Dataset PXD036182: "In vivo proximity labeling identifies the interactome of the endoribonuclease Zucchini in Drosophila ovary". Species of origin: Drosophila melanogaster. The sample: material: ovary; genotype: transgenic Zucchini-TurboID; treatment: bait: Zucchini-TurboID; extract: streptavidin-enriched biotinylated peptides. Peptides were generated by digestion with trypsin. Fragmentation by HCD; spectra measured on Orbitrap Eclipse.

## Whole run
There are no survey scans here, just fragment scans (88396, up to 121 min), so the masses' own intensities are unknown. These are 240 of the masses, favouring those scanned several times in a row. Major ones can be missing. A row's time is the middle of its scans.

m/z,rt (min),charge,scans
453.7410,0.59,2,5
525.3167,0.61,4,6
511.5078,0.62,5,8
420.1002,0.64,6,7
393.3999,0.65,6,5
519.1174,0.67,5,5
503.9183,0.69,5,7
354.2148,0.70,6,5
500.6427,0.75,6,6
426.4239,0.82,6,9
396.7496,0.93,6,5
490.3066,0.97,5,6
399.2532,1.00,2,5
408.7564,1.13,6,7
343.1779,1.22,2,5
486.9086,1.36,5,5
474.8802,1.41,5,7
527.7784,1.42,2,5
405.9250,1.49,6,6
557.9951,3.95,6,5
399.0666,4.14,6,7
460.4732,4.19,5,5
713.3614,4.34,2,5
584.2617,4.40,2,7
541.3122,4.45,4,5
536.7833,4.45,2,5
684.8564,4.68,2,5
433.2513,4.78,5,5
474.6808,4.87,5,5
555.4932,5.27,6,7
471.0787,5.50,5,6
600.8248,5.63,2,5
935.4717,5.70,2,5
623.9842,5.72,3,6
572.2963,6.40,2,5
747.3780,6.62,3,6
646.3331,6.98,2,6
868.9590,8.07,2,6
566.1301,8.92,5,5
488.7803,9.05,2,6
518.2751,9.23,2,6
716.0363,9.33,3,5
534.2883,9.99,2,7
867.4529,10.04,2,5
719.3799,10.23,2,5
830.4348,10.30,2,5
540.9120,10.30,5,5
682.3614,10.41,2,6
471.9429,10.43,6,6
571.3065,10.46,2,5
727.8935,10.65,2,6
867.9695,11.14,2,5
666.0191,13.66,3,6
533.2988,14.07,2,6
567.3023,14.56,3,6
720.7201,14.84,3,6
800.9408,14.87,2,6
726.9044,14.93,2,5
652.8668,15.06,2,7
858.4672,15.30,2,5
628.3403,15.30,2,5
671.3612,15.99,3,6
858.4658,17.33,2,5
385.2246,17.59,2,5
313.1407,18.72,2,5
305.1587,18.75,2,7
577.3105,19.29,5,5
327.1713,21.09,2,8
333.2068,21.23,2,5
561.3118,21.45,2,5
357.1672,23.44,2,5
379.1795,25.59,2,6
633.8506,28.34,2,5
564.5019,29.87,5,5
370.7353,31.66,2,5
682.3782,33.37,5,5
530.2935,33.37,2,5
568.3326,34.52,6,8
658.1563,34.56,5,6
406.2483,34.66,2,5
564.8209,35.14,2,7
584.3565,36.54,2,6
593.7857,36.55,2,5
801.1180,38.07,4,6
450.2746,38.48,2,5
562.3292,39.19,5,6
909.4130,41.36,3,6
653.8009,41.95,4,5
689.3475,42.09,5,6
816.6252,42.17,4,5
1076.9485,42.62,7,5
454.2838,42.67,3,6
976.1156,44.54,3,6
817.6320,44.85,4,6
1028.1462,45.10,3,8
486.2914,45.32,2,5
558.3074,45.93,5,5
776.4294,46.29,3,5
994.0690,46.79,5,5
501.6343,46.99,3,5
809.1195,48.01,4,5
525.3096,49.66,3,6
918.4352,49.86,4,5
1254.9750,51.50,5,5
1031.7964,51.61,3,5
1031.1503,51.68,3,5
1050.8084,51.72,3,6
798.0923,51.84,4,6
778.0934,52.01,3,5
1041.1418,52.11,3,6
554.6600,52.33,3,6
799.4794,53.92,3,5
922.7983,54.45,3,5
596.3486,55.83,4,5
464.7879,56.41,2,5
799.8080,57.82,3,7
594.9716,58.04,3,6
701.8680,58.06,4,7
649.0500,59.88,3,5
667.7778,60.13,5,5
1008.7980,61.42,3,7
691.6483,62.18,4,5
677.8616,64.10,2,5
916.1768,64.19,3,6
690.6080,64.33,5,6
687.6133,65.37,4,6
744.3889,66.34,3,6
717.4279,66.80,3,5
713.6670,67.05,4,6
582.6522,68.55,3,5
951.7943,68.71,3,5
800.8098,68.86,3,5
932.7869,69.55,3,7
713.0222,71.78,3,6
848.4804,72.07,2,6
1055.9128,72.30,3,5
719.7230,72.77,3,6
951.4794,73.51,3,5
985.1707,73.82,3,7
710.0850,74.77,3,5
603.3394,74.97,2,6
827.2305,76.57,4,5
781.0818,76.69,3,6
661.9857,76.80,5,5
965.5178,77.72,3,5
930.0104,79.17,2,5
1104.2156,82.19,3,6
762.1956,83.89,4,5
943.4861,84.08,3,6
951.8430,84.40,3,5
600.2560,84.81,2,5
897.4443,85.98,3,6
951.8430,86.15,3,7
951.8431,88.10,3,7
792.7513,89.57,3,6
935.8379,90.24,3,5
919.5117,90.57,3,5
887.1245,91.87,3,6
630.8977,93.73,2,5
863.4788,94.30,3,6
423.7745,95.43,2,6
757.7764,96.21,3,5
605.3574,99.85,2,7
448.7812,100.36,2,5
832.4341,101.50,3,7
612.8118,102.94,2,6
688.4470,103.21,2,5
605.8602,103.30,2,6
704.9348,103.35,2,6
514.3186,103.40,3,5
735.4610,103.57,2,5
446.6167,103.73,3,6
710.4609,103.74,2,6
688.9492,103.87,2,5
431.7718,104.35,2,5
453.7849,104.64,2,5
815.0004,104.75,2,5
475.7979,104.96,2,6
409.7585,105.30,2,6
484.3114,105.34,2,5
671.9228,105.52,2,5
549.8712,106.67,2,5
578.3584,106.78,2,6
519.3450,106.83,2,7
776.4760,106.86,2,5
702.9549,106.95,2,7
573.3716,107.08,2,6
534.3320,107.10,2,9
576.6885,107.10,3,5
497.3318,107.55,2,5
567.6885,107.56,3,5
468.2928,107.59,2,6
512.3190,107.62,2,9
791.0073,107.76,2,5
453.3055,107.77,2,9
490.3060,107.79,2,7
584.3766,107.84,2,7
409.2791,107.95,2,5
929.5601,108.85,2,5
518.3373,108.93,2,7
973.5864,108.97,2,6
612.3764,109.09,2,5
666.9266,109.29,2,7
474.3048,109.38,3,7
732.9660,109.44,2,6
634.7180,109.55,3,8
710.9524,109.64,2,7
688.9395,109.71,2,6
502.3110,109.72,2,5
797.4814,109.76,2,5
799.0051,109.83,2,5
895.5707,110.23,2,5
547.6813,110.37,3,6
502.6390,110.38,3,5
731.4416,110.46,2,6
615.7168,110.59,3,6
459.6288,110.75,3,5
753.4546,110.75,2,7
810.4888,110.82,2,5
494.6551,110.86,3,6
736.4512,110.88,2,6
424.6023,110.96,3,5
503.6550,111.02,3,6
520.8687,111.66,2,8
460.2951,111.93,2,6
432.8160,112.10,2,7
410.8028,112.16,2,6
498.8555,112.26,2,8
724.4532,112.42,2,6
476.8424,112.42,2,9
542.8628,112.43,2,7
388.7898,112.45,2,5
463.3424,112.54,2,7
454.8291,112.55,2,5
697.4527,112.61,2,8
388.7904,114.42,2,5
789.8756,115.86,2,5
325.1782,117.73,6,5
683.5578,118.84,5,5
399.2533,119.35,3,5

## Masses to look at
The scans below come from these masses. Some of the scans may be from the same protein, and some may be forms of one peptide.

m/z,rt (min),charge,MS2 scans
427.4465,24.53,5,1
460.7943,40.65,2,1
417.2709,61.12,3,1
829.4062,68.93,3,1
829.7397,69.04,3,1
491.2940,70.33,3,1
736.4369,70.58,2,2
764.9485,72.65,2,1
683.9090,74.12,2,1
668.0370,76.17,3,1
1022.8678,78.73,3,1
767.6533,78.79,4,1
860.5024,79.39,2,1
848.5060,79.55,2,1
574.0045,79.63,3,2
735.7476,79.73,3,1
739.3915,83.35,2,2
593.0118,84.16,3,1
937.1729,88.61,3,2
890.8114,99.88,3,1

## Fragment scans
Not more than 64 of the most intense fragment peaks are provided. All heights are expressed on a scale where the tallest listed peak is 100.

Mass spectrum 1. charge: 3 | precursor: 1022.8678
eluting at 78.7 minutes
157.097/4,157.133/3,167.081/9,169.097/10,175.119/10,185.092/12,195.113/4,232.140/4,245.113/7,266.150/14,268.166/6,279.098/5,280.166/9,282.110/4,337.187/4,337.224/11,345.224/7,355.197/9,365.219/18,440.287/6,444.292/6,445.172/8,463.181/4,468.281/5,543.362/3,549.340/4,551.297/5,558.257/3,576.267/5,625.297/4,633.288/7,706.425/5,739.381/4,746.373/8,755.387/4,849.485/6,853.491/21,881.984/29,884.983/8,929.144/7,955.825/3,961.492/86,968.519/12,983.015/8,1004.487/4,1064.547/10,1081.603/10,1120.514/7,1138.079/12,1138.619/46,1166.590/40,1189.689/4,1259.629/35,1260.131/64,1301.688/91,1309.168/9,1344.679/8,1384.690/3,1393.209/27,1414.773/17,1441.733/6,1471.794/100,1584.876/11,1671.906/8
Likeliest peptide: ALPPAVWGFYSDGC(cam)SIRLLNPSTYLIR
Confidence: 99%
Alternative assignments: nothing close
From: Bifunctional lysine-specific demethylase and histidyl-hydroxylase NO66 (NO66, Q7K4H4)
Annotation: 157.133 = a2, 175.119 = y1, 266.150 = internal-PPA, 268.166 = internal-PAV, 365.219 = internal-PPAV, 549.340 = b6, 551.297 = internal-PPAVW, 849.485 = y7, 881.984 = y15^2, 929.144 = y24^3, 961.492 = y25^3, 983.015 = y17^2, 1064.547 = y18^2, 1138.079 = y19^2, 1166.590 = y20^2, 1189.689 = y10, 1259.629 = y21^2, 1260.131 = y21^2 13C, 1309.168 = y22^2, 1344.679 = y23^2, 1384.690 = y24-NH3^2, 1393.209 = y24^2, 1441.733 = y25^2

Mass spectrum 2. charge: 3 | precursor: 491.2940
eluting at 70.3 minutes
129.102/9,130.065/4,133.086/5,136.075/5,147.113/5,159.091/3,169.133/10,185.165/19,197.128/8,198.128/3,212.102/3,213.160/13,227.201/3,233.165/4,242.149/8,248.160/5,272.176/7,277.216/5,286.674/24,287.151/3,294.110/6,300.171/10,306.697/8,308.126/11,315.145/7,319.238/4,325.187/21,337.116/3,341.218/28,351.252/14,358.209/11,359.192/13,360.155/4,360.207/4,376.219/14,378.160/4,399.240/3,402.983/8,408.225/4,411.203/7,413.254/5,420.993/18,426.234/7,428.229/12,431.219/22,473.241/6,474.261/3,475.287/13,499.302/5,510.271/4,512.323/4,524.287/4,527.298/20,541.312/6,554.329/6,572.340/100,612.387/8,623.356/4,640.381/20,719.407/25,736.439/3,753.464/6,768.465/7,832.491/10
Likeliest peptide: VLQWILFPVQTK
Confidence: 99%
Alternative assignments: nothing close
From: Bifunctional lysine-specific demethylase and histidyl-hydroxylase NO66 (NO66, Q7K4H4)
Annotation: 129.102 = y1-H2O, 147.113 = y1, 159.091 = imm. W, 169.133 = internal-PV-CO, 185.165 = a2, 197.128 = internal-PV, 213.160 = b2, 242.149 = internal-LQ, 248.160 = y2, 272.176 = internal-WI-CO, 286.674 = y5^2, 287.151 = internal-QW-CO, 300.171 = internal-WI, 315.145 = internal-QW, 325.187 = internal-PVQ, 341.218 = b3, 358.209 = y3-H2O, 359.192 = y3-NH3, 360.207 = y6^2, 376.219 = y3, 413.254 = internal-WIL, 426.234 = internal-PVQT, 428.229 = internal-LQW, 475.287 = y4, 499.302 = a4, 510.271 = b4-NH3, 527.298 = b4, 541.312 = internal-LQWI, 554.329 = y5-H2O, 572.340 = y5, 612.387 = a5, 623.356 = b5-NH3, 640.381 = b5, 719.407 = y6, 736.439 = b6-NH3, 753.464 = b6, 832.491 = y7

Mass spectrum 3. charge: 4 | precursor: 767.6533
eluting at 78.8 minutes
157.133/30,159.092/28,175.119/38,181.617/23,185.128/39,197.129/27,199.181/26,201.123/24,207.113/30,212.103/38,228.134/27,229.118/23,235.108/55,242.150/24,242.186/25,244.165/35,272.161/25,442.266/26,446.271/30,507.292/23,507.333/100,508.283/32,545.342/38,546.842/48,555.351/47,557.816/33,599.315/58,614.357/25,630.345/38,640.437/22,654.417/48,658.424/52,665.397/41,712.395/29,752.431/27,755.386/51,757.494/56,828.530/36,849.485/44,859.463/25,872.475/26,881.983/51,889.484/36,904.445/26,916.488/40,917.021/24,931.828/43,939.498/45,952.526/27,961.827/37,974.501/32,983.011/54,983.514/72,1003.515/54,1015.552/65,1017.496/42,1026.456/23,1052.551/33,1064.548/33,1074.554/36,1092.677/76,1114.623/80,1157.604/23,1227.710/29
Likeliest peptide: ALPPAVWGFYSDGC(cam)SIRLLNPSTYLIR selected as M+1
Confidence: 90%
Alternative assignments: nothing close
From: Bifunctional lysine-specific demethylase and histidyl-hydroxylase NO66 (NO66, Q7K4H4)
Annotation: 157.133 = a2, 159.092 = imm. W, 175.119 = y1, 185.128 = b2, 665.397 = y5, 752.431 = y6, 849.485 = y7, 881.983 = y15^2, 939.498 = b9, 974.501 = y17-NH3^2, 983.011 = y17^2, 983.514 = y17^2 13C, 1052.551 = b19^2, 1064.548 = y18^2

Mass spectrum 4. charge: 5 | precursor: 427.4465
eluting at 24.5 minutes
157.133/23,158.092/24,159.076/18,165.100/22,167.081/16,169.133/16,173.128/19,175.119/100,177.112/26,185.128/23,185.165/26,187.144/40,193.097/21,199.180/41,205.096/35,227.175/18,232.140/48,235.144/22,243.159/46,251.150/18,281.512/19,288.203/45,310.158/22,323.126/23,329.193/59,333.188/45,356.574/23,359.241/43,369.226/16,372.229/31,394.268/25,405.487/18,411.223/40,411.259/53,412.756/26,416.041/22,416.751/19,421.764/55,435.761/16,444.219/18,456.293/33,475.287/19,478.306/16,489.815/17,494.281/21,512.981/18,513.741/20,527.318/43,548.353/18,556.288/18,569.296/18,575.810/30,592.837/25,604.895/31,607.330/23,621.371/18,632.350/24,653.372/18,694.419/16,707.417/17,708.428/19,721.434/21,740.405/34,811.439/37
Likeliest peptide: VTRGKNTILYIRFQNPGR
Confidence: 90%
Alternative assignments: nothing close
From: Probable ubiquitin carboxyl-terminal hydrolase FAF (faf, P55824)
Annotation: 158.092 = y1-NH3, 165.100 = y3^2, 173.128 = a2, 175.119 = y1, 232.140 = y2, 329.193 = y3, 435.761 = b8^2, 494.281 = y8^2, 575.810 = y9^2, 621.371 = b11-H2O^2, 632.350 = y10^2, 708.428 = b12^2, 740.405 = b7-NH3

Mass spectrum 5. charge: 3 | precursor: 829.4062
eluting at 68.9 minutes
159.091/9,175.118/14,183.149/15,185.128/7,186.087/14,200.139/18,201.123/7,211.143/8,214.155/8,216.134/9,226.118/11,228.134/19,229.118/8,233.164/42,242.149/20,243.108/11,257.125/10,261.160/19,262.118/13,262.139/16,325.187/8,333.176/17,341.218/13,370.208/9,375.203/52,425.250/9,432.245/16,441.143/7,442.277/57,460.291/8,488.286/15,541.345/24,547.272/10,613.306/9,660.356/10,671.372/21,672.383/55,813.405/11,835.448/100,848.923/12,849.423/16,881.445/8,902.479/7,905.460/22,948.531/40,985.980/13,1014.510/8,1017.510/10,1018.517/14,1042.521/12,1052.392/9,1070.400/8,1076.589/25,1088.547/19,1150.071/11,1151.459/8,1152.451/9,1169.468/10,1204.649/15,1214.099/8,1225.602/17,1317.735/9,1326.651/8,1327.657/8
Likeliest peptide: NAGATC(cam)YMNSVLQQLYMVPAVR
Confidence: 99%
Alternative assignments: nothing close
From: Probable ubiquitin carboxyl-terminal hydrolase FAF (faf, P55824)
Annotation: 175.118 = y1, 186.087 = b2, 243.108 = b3, 341.218 = internal-VLQ, 370.208 = internal-LQQ, 425.250 = y4-NH3, 442.277 = y4, 541.345 = y5, 672.383 = y6, 835.448 = y7, 948.531 = y8, 1052.392 = b10-H2O, 1070.400 = b10, 1076.589 = y9, 1151.459 = b11-H2O, 1152.451 = b11-NH3, 1169.468 = b11, 1204.649 = y10, 1317.735 = y11
Probably mixed in: LFNLIASKQTNLC(cam)LAADLTHADEILDVADK, 4+, precursor 828.93. Ions: 261.160 = b2, 262.139 = y2, 333.176 = y3, 375.203 = b3, 432.245 = y4, 488.286 = b4, 547.272 = y5, 660.356 = y6, 902.479 = y8, 1017.510 = y9, 1088.547 = y10, 1225.602 = y11, 1326.651 = y12

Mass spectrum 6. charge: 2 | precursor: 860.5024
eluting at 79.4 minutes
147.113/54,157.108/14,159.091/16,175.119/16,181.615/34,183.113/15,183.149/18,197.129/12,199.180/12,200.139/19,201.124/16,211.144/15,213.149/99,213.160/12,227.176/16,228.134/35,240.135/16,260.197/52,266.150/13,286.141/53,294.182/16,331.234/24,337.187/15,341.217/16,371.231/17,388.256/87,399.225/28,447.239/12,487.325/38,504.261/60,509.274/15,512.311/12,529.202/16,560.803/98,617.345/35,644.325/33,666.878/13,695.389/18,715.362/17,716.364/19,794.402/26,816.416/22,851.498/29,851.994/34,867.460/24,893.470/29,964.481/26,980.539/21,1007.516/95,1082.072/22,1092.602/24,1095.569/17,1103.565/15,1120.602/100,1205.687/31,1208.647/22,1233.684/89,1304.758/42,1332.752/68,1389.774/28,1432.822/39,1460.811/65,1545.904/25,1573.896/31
Likeliest peptide: RPFVYMVNLLVGALK
Confidence: 99%
Alternative assignments: nothing close
From: Probable ubiquitin carboxyl-terminal hydrolase FAF (faf, P55824)
Annotation: 147.113 = y1, 199.180 = internal-LL-CO, 200.139 = internal-NL-CO, 213.160 = internal-LV, 227.176 = internal-LL, 228.134 = internal-NL, 260.197 = y2, 331.234 = y3, 341.217 = internal-NLL, 371.231 = y4-NH3, 388.256 = y4, 447.239 = b7^2, 487.325 = y5, 504.261 = b8^2, 560.803 = b9^2, 617.345 = b10^2, 666.878 = b11^2, 695.389 = b12^2, 794.402 = b6, 851.498 = p-H2O^2, 851.994 = p-NH3^2, 893.470 = b7, 1007.516 = b8, 1092.602 = a9, 1103.565 = b9-NH3, 1120.602 = b9, 1205.687 = a10, 1233.684 = b10, 1304.758 = a11, 1332.752 = b11, 1389.774 = b12, 1432.822 = a13, 1460.811 = b13, 1545.904 = a14, 1573.896 = b14

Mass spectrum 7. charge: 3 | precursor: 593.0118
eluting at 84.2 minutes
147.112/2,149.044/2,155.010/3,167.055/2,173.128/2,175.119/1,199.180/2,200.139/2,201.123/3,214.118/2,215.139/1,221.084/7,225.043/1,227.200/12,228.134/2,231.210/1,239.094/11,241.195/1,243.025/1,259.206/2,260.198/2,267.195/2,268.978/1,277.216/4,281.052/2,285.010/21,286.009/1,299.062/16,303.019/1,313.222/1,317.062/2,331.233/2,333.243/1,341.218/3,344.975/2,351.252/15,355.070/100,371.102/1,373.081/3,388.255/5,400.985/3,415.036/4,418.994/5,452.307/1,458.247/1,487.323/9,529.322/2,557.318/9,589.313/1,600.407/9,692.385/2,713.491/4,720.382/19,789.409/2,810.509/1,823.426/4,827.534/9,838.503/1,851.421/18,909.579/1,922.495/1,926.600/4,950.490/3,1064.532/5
Relative to scan 6, this peptide measures about 57.02 Da heavier. Shared peaks include that scan's y1, y2, y3, y4 and y5. Shifted by that mass, divided by the ion's charge: scan 6's b6 to 851.421, b7 to 950.490, b8 to 1064.532, b9^2 to 589.313.
Likeliest peptide: (cam)-RPFVYMVNLLVGALK
Confidence: 70%
Alternative assignments: nothing close
From: Probable ubiquitin carboxyl-terminal hydrolase FAF (faf, P55824), if the peptide is right
Annotation: 147.112 = y1, 228.134 = internal-VGA, 260.198 = y2, 313.222 = y3-H2O, 331.233 = y3, 341.218 = internal-NLL, 388.255 = y4, 458.247 = b3, 487.323 = y5, 529.322 = y10^2, 557.318 = b4, 589.313 = b9^2, 600.407 = y6, 692.385 = a5, 713.491 = y7, 720.382 = b5, 810.509 = y8-NH3, 823.426 = a6, 827.534 = y8, 851.421 = b6, 909.579 = y9-NH3, 922.495 = a7, 926.600 = y9, 950.490 = b7, 1064.532 = b8

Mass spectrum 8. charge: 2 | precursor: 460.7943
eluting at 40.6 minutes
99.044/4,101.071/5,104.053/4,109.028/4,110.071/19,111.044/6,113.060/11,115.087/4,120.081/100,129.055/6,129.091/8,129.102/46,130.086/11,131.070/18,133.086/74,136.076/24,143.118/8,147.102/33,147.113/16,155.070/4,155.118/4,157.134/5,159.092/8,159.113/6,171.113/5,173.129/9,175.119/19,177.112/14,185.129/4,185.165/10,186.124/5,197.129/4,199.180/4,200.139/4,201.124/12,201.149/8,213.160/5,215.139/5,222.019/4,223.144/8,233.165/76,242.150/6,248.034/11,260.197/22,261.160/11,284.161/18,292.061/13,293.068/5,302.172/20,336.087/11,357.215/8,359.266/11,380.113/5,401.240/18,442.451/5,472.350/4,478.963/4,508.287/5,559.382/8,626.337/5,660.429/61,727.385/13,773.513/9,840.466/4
Likeliest peptide: FITSIVLK
Confidence: 99%
Alternative assignments: nothing close
From: Probable ubiquitin carboxyl-terminal hydrolase FAF (faf, P55824)
Annotation: 120.081 = imm. F, 129.102 = y1-H2O, 130.086 = y1-NH3, 147.113 = y1, 233.165 = a2, 260.197 = y2, 261.160 = b2, 284.161 = internal-ITS-H2O, 302.172 = internal-ITS, 359.266 = y3, 401.240 = internal-TSIV, 472.350 = y4, 559.382 = y5, 660.429 = y6, 773.513 = y7

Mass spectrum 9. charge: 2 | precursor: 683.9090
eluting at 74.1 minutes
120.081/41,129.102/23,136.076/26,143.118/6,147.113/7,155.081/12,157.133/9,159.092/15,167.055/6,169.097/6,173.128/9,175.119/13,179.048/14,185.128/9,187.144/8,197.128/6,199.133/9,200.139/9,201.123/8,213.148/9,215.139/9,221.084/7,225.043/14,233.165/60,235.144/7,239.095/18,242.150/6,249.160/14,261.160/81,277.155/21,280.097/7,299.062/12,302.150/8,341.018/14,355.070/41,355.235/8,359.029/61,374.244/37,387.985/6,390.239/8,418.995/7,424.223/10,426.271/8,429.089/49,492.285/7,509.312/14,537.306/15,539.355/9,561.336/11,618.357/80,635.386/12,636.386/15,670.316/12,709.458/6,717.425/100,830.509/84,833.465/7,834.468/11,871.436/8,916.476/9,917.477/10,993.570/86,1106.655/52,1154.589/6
Likeliest peptide: LFLYIVGSVLSR
Confidence: 99%
Alternative assignments: nothing close
From: Probable ubiquitin carboxyl-terminal hydrolase FAF (faf, P55824)
Annotation: 120.081 = imm. F, 136.076 = imm. Y, 173.128 = internal-LS-CO, 175.119 = y1, 201.123 = internal-LS, 233.165 = a2, 249.160 = internal-LY-CO, 261.160 = b2, 277.155 = internal-LY, 374.244 = b3, 390.239 = internal-LYI, 424.223 = internal-FLY, 509.312 = a4, 537.306 = b4, 561.336 = y5, 618.357 = y6, 717.425 = y7, 830.509 = y8, 993.570 = y9, 1106.655 = y10

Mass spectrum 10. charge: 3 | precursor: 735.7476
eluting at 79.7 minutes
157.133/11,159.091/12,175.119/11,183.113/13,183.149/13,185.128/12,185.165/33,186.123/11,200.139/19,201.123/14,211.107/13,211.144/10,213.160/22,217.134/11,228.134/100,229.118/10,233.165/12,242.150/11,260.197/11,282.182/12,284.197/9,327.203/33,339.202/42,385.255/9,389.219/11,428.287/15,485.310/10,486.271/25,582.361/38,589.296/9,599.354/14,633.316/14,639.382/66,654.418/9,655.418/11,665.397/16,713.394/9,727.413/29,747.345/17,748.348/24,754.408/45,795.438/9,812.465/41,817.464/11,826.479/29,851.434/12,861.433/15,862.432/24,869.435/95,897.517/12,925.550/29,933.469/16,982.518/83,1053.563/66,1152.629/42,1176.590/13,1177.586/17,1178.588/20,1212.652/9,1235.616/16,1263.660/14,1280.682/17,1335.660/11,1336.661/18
Likeliest peptide: LNVPLQFIQVALDDGPGPAIK
Confidence: 99%
Alternative assignments: nothing close
From: Probable ubiquitin carboxyl-terminal hydrolase FAF (faf, P55824)
Annotation: 157.133 = internal-AL-CO, 183.149 = internal-PL-CO, 185.128 = internal-AL, 200.139 = a2, 201.123 = internal-LD-CO, 211.107 = b2-NH3, 211.144 = internal-PL, 228.134 = b2, 229.118 = internal-LD, 242.150 = internal-LQ, 260.197 = y2, 282.182 = internal-PAI, 284.197 = internal-VAL, 327.203 = b3, 339.202 = internal-PLQ, 389.219 = internal-LQF, 428.287 = y4, 485.310 = y5, 486.271 = internal-PLQF, 582.361 = y6, 599.354 = internal-PLQFI, 639.382 = y7, 665.397 = b6, 727.413 = internal-PLQFIQ, 754.408 = y8, 795.438 = b7-NH3, 812.465 = b7, 869.435 = y9, 925.550 = b8, 982.518 = y10, 1053.563 = y11, 1152.629 = y12, 1263.660 = y13-NH3, 1280.682 = y13

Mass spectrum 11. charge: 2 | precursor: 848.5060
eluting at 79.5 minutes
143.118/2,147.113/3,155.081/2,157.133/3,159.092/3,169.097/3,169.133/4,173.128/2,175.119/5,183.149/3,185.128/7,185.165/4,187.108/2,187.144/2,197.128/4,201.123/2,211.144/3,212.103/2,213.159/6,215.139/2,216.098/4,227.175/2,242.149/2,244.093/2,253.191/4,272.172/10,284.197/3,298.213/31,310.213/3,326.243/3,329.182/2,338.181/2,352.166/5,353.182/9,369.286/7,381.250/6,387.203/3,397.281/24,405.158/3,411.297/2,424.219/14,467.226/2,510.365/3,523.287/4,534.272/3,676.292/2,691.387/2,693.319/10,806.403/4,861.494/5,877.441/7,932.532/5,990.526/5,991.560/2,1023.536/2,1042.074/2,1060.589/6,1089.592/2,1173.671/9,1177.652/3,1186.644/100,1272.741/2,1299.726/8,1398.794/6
Likeliest peptide: ALIVIPVLAIPEEYR
Confidence: 99%
Alternative assignments: nothing close
From: Splicing factor SRp54 (Srp54, O61646)
Annotation: 157.133 = a2, 169.133 = internal-PV-CO, 175.119 = y1, 183.149 = internal-IP-CO, 185.128 = b2, 185.165 = internal-IV-CO, 197.128 = internal-PV, 211.144 = internal-IP, 213.159 = internal-IV, 227.175 = internal-LI, 284.197 = internal-VLA, 298.213 = b3, 310.213 = internal-VIP, 326.243 = internal-LIV, 338.181 = y2, 369.286 = a4, 381.250 = internal-PVLA, 397.281 = b4, 467.226 = y3, 510.365 = b5, 676.292 = y5-NH3, 691.387 = y12-NH3^2, 693.319 = y5, 806.403 = y6, 877.441 = y7, 990.526 = y8, 1089.592 = y9, 1186.644 = y10, 1299.726 = y11, 1398.794 = y12

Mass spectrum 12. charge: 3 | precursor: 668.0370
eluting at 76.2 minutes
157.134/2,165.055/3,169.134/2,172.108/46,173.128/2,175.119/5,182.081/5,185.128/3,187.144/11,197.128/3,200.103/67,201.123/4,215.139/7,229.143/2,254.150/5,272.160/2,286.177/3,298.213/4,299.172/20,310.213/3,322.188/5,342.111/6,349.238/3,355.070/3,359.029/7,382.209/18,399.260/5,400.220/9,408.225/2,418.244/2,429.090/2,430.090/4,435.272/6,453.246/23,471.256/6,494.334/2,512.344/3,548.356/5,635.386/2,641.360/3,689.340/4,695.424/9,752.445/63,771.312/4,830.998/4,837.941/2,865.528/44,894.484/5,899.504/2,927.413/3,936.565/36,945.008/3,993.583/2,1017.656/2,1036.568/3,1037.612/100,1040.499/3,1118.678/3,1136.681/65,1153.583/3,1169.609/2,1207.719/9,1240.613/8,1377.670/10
Likeliest peptide: LTLALIHSLLRPFGQC(cam)Y
Confidence: 90%
Alternative assignments: nothing close
From: Probable ubiquitin carboxyl-terminal hydrolase FAF (faf, P55824)
Annotation: 182.081 = y1, 187.144 = a2, 197.128 = b2-H2O, 215.139 = b2, 310.213 = b3-H2O, 342.111 = y2, 399.260 = b4, 494.334 = b5-H2O, 512.344 = b5, 689.340 = y11^2, 771.312 = y6, 830.998 = b15^2, 837.941 = y14^2, 894.484 = y15^2, 927.413 = y7, 945.008 = y16^2, 1040.499 = y8, 1153.583 = y9, 1240.613 = y10, 1377.670 = y11

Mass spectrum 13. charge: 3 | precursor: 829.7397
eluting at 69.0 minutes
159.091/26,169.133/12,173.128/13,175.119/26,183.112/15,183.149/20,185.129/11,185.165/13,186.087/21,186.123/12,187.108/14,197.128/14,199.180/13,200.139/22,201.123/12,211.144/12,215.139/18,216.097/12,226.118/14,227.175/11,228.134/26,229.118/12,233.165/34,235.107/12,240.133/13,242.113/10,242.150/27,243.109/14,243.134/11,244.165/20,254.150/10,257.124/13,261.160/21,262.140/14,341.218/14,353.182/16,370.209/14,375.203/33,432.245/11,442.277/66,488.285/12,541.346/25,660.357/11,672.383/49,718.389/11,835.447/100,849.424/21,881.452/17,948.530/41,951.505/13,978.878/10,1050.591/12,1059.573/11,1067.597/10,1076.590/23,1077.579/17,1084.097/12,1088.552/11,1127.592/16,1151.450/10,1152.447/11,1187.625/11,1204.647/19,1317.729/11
Likeliest peptide: NAGATC(cam)YMNSVLQQLYMVPAVR selected as M+1
Confidence: 99%
Alternative assignments: nothing close
From: Probable ubiquitin carboxyl-terminal hydrolase FAF (faf, P55824)
Annotation: 175.119 = y1, 186.087 = b2, 243.109 = b3, 341.218 = internal-VLQ, 370.209 = internal-LQQ, 442.277 = y4, 541.346 = y5, 672.383 = y6, 835.447 = y7, 948.530 = y8, 1059.573 = y9-NH3, 1076.590 = y9, 1151.450 = b11-H2O, 1152.447 = b11-NH3, 1187.625 = y10-NH3, 1204.647 = y10, 1317.729 = y11

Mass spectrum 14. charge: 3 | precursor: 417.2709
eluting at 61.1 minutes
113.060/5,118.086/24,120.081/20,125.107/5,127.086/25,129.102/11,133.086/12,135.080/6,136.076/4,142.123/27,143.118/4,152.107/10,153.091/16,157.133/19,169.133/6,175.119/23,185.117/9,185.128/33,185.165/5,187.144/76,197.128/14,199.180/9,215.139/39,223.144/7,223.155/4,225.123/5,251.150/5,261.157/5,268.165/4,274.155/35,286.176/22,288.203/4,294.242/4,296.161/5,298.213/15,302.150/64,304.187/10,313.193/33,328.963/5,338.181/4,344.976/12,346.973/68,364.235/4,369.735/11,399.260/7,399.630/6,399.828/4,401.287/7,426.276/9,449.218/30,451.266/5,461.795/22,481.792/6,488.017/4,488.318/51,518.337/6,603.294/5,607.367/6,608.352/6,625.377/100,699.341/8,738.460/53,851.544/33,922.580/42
Relative to scan 12, this peptide measures about 752.30 Da lighter. The peaks in common include scan 12's b2 and b4. Moved by the same mass: scan 12's y7 to 175.119 (y1 here), y8 to 288.203 (y2 here), y9 to 401.287 (y3 here), y10 to 488.318 (y4 here), y11 to 625.377 (y5 here).
Likeliest peptide: LTLALIHSLLR
Confidence: 99%
Alternative assignments: nothing close
From: Probable ubiquitin carboxyl-terminal hydrolase FAF (faf, P55824)
Annotation: 157.133 = internal-LA-CO, 175.119 = y1, 185.128 = internal-LA, 187.144 = a2, 197.128 = b2-H2O, 215.139 = b2, 223.155 = internal-IH-CO, 251.150 = internal-IH, 268.165 = internal-TLA-H2O, 286.176 = internal-TLA, 288.203 = y2, 298.213 = internal-LAL, 304.187 = y5-H2O^2, 313.193 = y5^2, 338.181 = internal-IHS, 364.235 = internal-LIH, 369.735 = y6^2, 399.260 = b4, 401.287 = y3, 426.276 = y7^2, 451.266 = internal-LIHS, 461.795 = y8^2, 488.318 = y4, 518.337 = y9^2, 607.367 = y5-H2O, 608.352 = y5-NH3, 625.377 = y5, 738.460 = y6, 851.544 = y7, 922.580 = y8

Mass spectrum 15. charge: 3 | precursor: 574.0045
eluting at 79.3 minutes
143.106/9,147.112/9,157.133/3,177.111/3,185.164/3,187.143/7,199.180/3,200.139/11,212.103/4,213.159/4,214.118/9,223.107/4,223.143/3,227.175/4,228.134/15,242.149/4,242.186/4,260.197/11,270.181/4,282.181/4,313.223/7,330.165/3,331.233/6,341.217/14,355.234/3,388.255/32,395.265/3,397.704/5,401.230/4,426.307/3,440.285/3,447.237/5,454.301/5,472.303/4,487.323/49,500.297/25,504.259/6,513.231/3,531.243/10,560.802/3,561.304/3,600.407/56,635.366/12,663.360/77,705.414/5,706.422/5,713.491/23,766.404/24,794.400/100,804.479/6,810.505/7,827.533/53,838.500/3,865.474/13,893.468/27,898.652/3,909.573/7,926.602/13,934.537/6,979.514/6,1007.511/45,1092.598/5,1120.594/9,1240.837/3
The same neutral mass as scan 6, in a different charge state and at about the same time. Recurring here: that scan's b8^2, b9, b9^2, y1, y2, y3, y4 and y5.
Likeliest peptide: RPFVYMVNLLVGALK
Confidence: 99%
Alternative assignments: nothing close
From: Probable ubiquitin carboxyl-terminal hydrolase FAF (faf, P55824)
Annotation: 147.112 = y1, 185.164 = internal-LV-CO, 199.180 = internal-LL-CO, 200.139 = internal-NL-CO, 213.159 = internal-LV, 214.118 = internal-VN, 227.175 = internal-LL, 228.134 = internal-NL, 242.149 = internal-GAL, 242.186 = y2-H2O, 260.197 = y2, 270.181 = internal-LVG, 313.223 = y3-H2O, 331.233 = y3, 341.217 = internal-NLL, 388.255 = y4, 397.704 = b6^2, 401.230 = b3, 440.285 = internal-VNLL, 447.237 = b7^2, 472.303 = a4, 487.323 = y5, 500.297 = b4, 504.259 = b8^2, 560.802 = b9^2, 561.304 = b9^2 13C, 600.407 = y6, 635.366 = a5, 663.360 = b5, 713.491 = y7, 766.404 = a6, 794.400 = b6, 810.505 = y8-NH3, 827.533 = y8, 865.474 = a7, 893.468 = b7, 909.573 = y9-NH3, 926.602 = y9, 979.514 = a8, 1007.511 = b8, 1092.598 = a9, 1120.594 = b9

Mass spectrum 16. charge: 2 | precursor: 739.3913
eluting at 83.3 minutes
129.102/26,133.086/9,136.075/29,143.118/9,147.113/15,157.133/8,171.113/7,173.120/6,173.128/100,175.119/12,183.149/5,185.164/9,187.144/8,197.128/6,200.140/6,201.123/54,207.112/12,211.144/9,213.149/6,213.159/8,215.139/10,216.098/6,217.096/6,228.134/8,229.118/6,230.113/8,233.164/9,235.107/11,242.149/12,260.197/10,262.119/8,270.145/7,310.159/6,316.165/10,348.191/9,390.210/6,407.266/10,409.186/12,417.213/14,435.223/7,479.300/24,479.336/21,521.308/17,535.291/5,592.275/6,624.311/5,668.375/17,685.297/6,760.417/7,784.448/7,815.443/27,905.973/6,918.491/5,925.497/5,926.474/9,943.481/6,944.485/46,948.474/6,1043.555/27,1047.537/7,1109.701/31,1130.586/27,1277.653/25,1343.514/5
Likeliest peptide: SIFSVEFFNFIK
Confidence: 99%
Alternative assignments: nothing close
From: Probable ubiquitin carboxyl-terminal hydrolase FAF (faf, P55824)
Annotation: 129.102 = y1-H2O, 147.113 = y1, 173.128 = a2, 201.123 = b2, 207.112 = internal-FS-CO, 217.096 = internal-FS-H2O, 229.118 = internal-VE, 235.107 = internal-FS, 260.197 = y2, 262.119 = internal-FN, 348.191 = b3, 407.266 = y3, 409.186 = internal-FFN, 417.213 = b4-H2O, 435.223 = b4, 521.308 = y4, 668.375 = y5, 815.443 = y6, 926.474 = y7-H2O, 944.485 = y7, 1043.555 = y8, 1130.586 = y9, 1277.653 = y10

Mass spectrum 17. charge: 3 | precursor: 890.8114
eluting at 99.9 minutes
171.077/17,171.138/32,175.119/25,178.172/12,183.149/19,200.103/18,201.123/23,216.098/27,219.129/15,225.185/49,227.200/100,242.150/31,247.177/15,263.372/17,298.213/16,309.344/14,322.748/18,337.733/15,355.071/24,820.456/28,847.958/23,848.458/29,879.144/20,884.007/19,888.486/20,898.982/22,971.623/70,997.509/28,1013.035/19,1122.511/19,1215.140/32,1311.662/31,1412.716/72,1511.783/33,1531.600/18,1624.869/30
Likeliest peptide: LQNDYSLVILVTNSLTAYMEKVR
Confidence: 90%
Alternative assignments: nothing close
From: Probable ubiquitin carboxyl-terminal hydrolase FAF (faf, P55824)
Annotation: 175.119 = y1, 242.150 = b2, 997.509 = y8, 1215.140 = y21^2, 1311.662 = y11, 1412.716 = y12, 1511.783 = y13, 1624.869 = y14

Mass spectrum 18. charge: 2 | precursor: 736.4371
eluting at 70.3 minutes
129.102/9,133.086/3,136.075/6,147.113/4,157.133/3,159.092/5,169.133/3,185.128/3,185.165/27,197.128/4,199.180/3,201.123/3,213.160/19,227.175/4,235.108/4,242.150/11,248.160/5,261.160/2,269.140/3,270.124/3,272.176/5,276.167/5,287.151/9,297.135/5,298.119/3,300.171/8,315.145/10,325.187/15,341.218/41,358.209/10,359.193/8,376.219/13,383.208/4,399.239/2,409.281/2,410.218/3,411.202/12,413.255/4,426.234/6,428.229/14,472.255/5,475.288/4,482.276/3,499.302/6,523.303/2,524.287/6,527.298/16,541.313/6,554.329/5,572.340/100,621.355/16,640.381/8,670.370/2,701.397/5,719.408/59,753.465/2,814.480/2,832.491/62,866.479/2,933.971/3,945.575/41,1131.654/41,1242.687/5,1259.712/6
Same neutral mass as scan 2, in a different charge state and at about the same time. The peaks in common include that scan's b6, y1, y2, y3, y4, y5, y6 and y7.
Likeliest peptide: VLQWILFPVQTK
Confidence: 99%
Alternative assignments: nothing close
From: Bifunctional lysine-specific demethylase and histidyl-hydroxylase NO66 (NO66, Q7K4H4)
Annotation: 129.102 = y1-H2O, 147.113 = y1, 159.092 = imm. W, 169.133 = internal-PV-CO, 185.165 = a2, 197.128 = internal-PV, 199.180 = internal-IL-CO, 213.160 = b2, 227.175 = internal-IL, 242.150 = internal-LQ, 248.160 = y2, 261.160 = internal-LF, 272.176 = internal-WI-CO, 287.151 = internal-QW-CO, 300.171 = internal-WI, 315.145 = internal-QW, 325.187 = internal-PVQ, 341.218 = b3, 358.209 = y3-H2O, 359.193 = y3-NH3, 376.219 = y3, 413.255 = internal-WIL, 426.234 = internal-PVQT, 428.229 = internal-LQW, 472.255 = internal-FPVQ, 475.288 = y4, 499.302 = a4, 527.298 = b4, 541.313 = internal-LQWI, 554.329 = y5-H2O, 572.340 = y5, 621.355 = y10-H2O^2, 640.381 = b5, 701.397 = y6-H2O, 719.408 = y6, 753.465 = b6, 814.480 = y7-H2O, 832.491 = y7, 945.575 = y8, 1131.654 = y9, 1242.687 = y10-NH3, 1259.712 = y10

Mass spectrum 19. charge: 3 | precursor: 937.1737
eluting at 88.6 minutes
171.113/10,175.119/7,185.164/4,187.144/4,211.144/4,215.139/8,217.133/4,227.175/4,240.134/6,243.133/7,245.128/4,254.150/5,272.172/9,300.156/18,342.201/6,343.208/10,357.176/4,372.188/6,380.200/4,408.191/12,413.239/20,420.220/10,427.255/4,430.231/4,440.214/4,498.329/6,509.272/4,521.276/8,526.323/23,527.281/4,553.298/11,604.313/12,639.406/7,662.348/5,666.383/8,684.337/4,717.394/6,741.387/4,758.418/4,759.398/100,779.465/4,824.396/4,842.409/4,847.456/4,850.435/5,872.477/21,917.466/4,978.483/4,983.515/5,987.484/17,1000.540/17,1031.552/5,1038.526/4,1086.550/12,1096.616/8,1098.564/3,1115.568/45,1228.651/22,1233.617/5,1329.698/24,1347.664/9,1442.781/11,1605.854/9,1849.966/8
Likeliest peptide: AVELLISAYPFYLTIDQLPLESSAR
Confidence: 99%
Alternative assignments: nothing close
From: Bifunctional lysine-specific demethylase and histidyl-hydroxylase NO66 (NO66, Q7K4H4)
Annotation: 171.113 = b2, 175.119 = y1, 187.144 = internal-LT-CO, 211.144 = internal-LP, 215.139 = internal-LT, 217.133 = internal-PF-CO, 227.175 = internal-LL, 245.128 = internal-PF, 300.156 = b3, 342.201 = internal-VEL, 357.176 = internal-IDQ, 380.200 = y7^2, 408.191 = internal-YPF, 413.239 = b4, 420.220 = y4, 498.329 = a5, 521.276 = internal-PFYL, 526.323 = b5, 639.406 = b6, 662.348 = y6, 741.387 = y7-H2O, 759.398 = y7, 779.465 = b8-H2O, 872.477 = y8, 983.515 = y9-NH3, 1000.540 = y9, 1115.568 = y10, 1228.651 = y11, 1329.698 = y12, 1442.781 = y13, 1605.854 = y14, 1849.966 = y16
Probably mixed in: ELANVFSGVLC(cam)ASLNFVDNTNSIAPR, 3+, precursor 936.81. Ions: 243.133 = b2, 272.172 = y2, 343.208 = y3, 527.281 = b5, 758.418 = y7, 917.466 = b9, 987.484 = y9, 1086.550 = y10, 1233.617 = y11, 1347.664 = y12

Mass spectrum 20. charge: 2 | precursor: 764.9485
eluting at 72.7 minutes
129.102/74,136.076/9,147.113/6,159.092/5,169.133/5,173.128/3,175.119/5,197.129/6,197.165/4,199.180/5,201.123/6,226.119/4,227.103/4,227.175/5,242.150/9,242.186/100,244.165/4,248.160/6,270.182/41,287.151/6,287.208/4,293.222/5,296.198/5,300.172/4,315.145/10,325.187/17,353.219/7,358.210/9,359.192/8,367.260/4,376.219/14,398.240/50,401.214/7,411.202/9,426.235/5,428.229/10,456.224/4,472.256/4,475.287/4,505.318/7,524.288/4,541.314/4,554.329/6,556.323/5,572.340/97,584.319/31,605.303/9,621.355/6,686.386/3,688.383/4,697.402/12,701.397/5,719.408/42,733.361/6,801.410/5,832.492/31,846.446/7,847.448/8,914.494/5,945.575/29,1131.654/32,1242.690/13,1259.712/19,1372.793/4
Relative to scan 2, this peptide measures about 57.02 Da heavier. Recurring here: scan 2's y1, y2, y3, y4, y5, y6 and y7. Shifted by that mass: that scan's b2 to 270.182, b3 to 398.240, b4 to 584.319, b5 to 697.402.
Likeliest peptide: (cam)-VLQWILFPVQTK
Confidence: 90%
Alternative assignments: nothing close
From: Bifunctional lysine-specific demethylase and histidyl-hydroxylase NO66 (NO66, Q7K4H4)
Annotation: 129.102 = a1, 147.113 = y1, 159.092 = imm. W, 169.133 = internal-PV-CO, 197.129 = internal-PV, 199.180 = internal-IL-CO, 227.175 = internal-IL, 242.150 = internal-LQ, 242.186 = a2, 248.160 = y2, 270.182 = b2, 287.151 = internal-QW-CO, 300.172 = internal-WI, 315.145 = internal-QW, 325.187 = internal-PVQ, 358.210 = y3-H2O, 359.192 = y3-NH3, 376.219 = y3, 398.240 = b3, 426.235 = internal-PVQT, 428.229 = internal-LQW, 472.256 = internal-FPVQ, 475.287 = y4, 541.314 = internal-LQWI, 554.329 = y5-H2O, 556.323 = a4, 572.340 = y5, 584.319 = b4, 621.355 = y10-H2O^2, 697.402 = b5, 701.397 = y6-H2O, 719.408 = y6, 832.492 = y7, 945.575 = y8, 1131.654 = y9, 1242.690 = y10-NH3, 1259.712 = y10, 1372.793 = y11

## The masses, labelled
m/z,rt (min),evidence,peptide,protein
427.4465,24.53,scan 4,VTRGKNTILYIRFQNPGR,faf
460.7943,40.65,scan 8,FITSIVLK,faf
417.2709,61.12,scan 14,LTLALIHSLLR,faf
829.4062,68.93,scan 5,NAGATC(cam)YMNSVLQQLYMVPAVR,faf
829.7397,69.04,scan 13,NAGATC(cam)YMNSVLQQLYMVPAVR selected as M+1,faf
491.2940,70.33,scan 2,VLQWILFPVQTK,NO66
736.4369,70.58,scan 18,VLQWILFPVQTK,NO66
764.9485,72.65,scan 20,(cam)-VLQWILFPVQTK,NO66
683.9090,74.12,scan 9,LFLYIVGSVLSR,faf
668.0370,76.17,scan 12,LTLALIHSLLRPFGQC(cam)Y,faf
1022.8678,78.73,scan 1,ALPPAVWGFYSDGC(cam)SIRLLNPSTYLIR,NO66
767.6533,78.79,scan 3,ALPPAVWGFYSDGC(cam)SIRLLNPSTYLIR selected as M+1,NO66
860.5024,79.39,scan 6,RPFVYMVNLLVGALK,faf
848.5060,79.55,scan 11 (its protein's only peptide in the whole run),ALIVIPVLAIPEEYR,Srp54 (rests on one peptide)
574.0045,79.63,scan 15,RPFVYMVNLLVGALK,faf
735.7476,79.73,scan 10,LNVPLQFIQVALDDGPGPAIK,faf
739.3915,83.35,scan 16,SIFSVEFFNFIK,faf
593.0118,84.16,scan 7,(cam)-RPFVYMVNLLVGALK (uncertain),"faf, if the peptide is right"
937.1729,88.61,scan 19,AVELLISAYPFYLTIDQLPLESSAR,NO66
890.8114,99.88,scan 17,LQNDYSLVILVTNSLTAYMEKVR,faf

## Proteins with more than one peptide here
- Scans 1, 2, 3, 18, 19 and 20: 3 peptides of Bifunctional lysine-specific demethylase and histidyl-hydroxylase NO66 (NO66, Q7K4H4). These scans cover residues 216-227, 292-318 and 608-632 of its 653 residues.
- Scans 4, 5, 6, 8, 9, 10, 12, 13, 14, 15, 16 and 17: 10 peptides of Probable ubiquitin carboxyl-terminal hydrolase FAF (faf, P55824). These scans cover residues 320-336, 682-704, 974-991, 1276-1287, 1436-1443, 1469-1483, 1672-1693, 2108-2119 and 2289-2309 of its 2778 residues. Scan 7 may belong here too.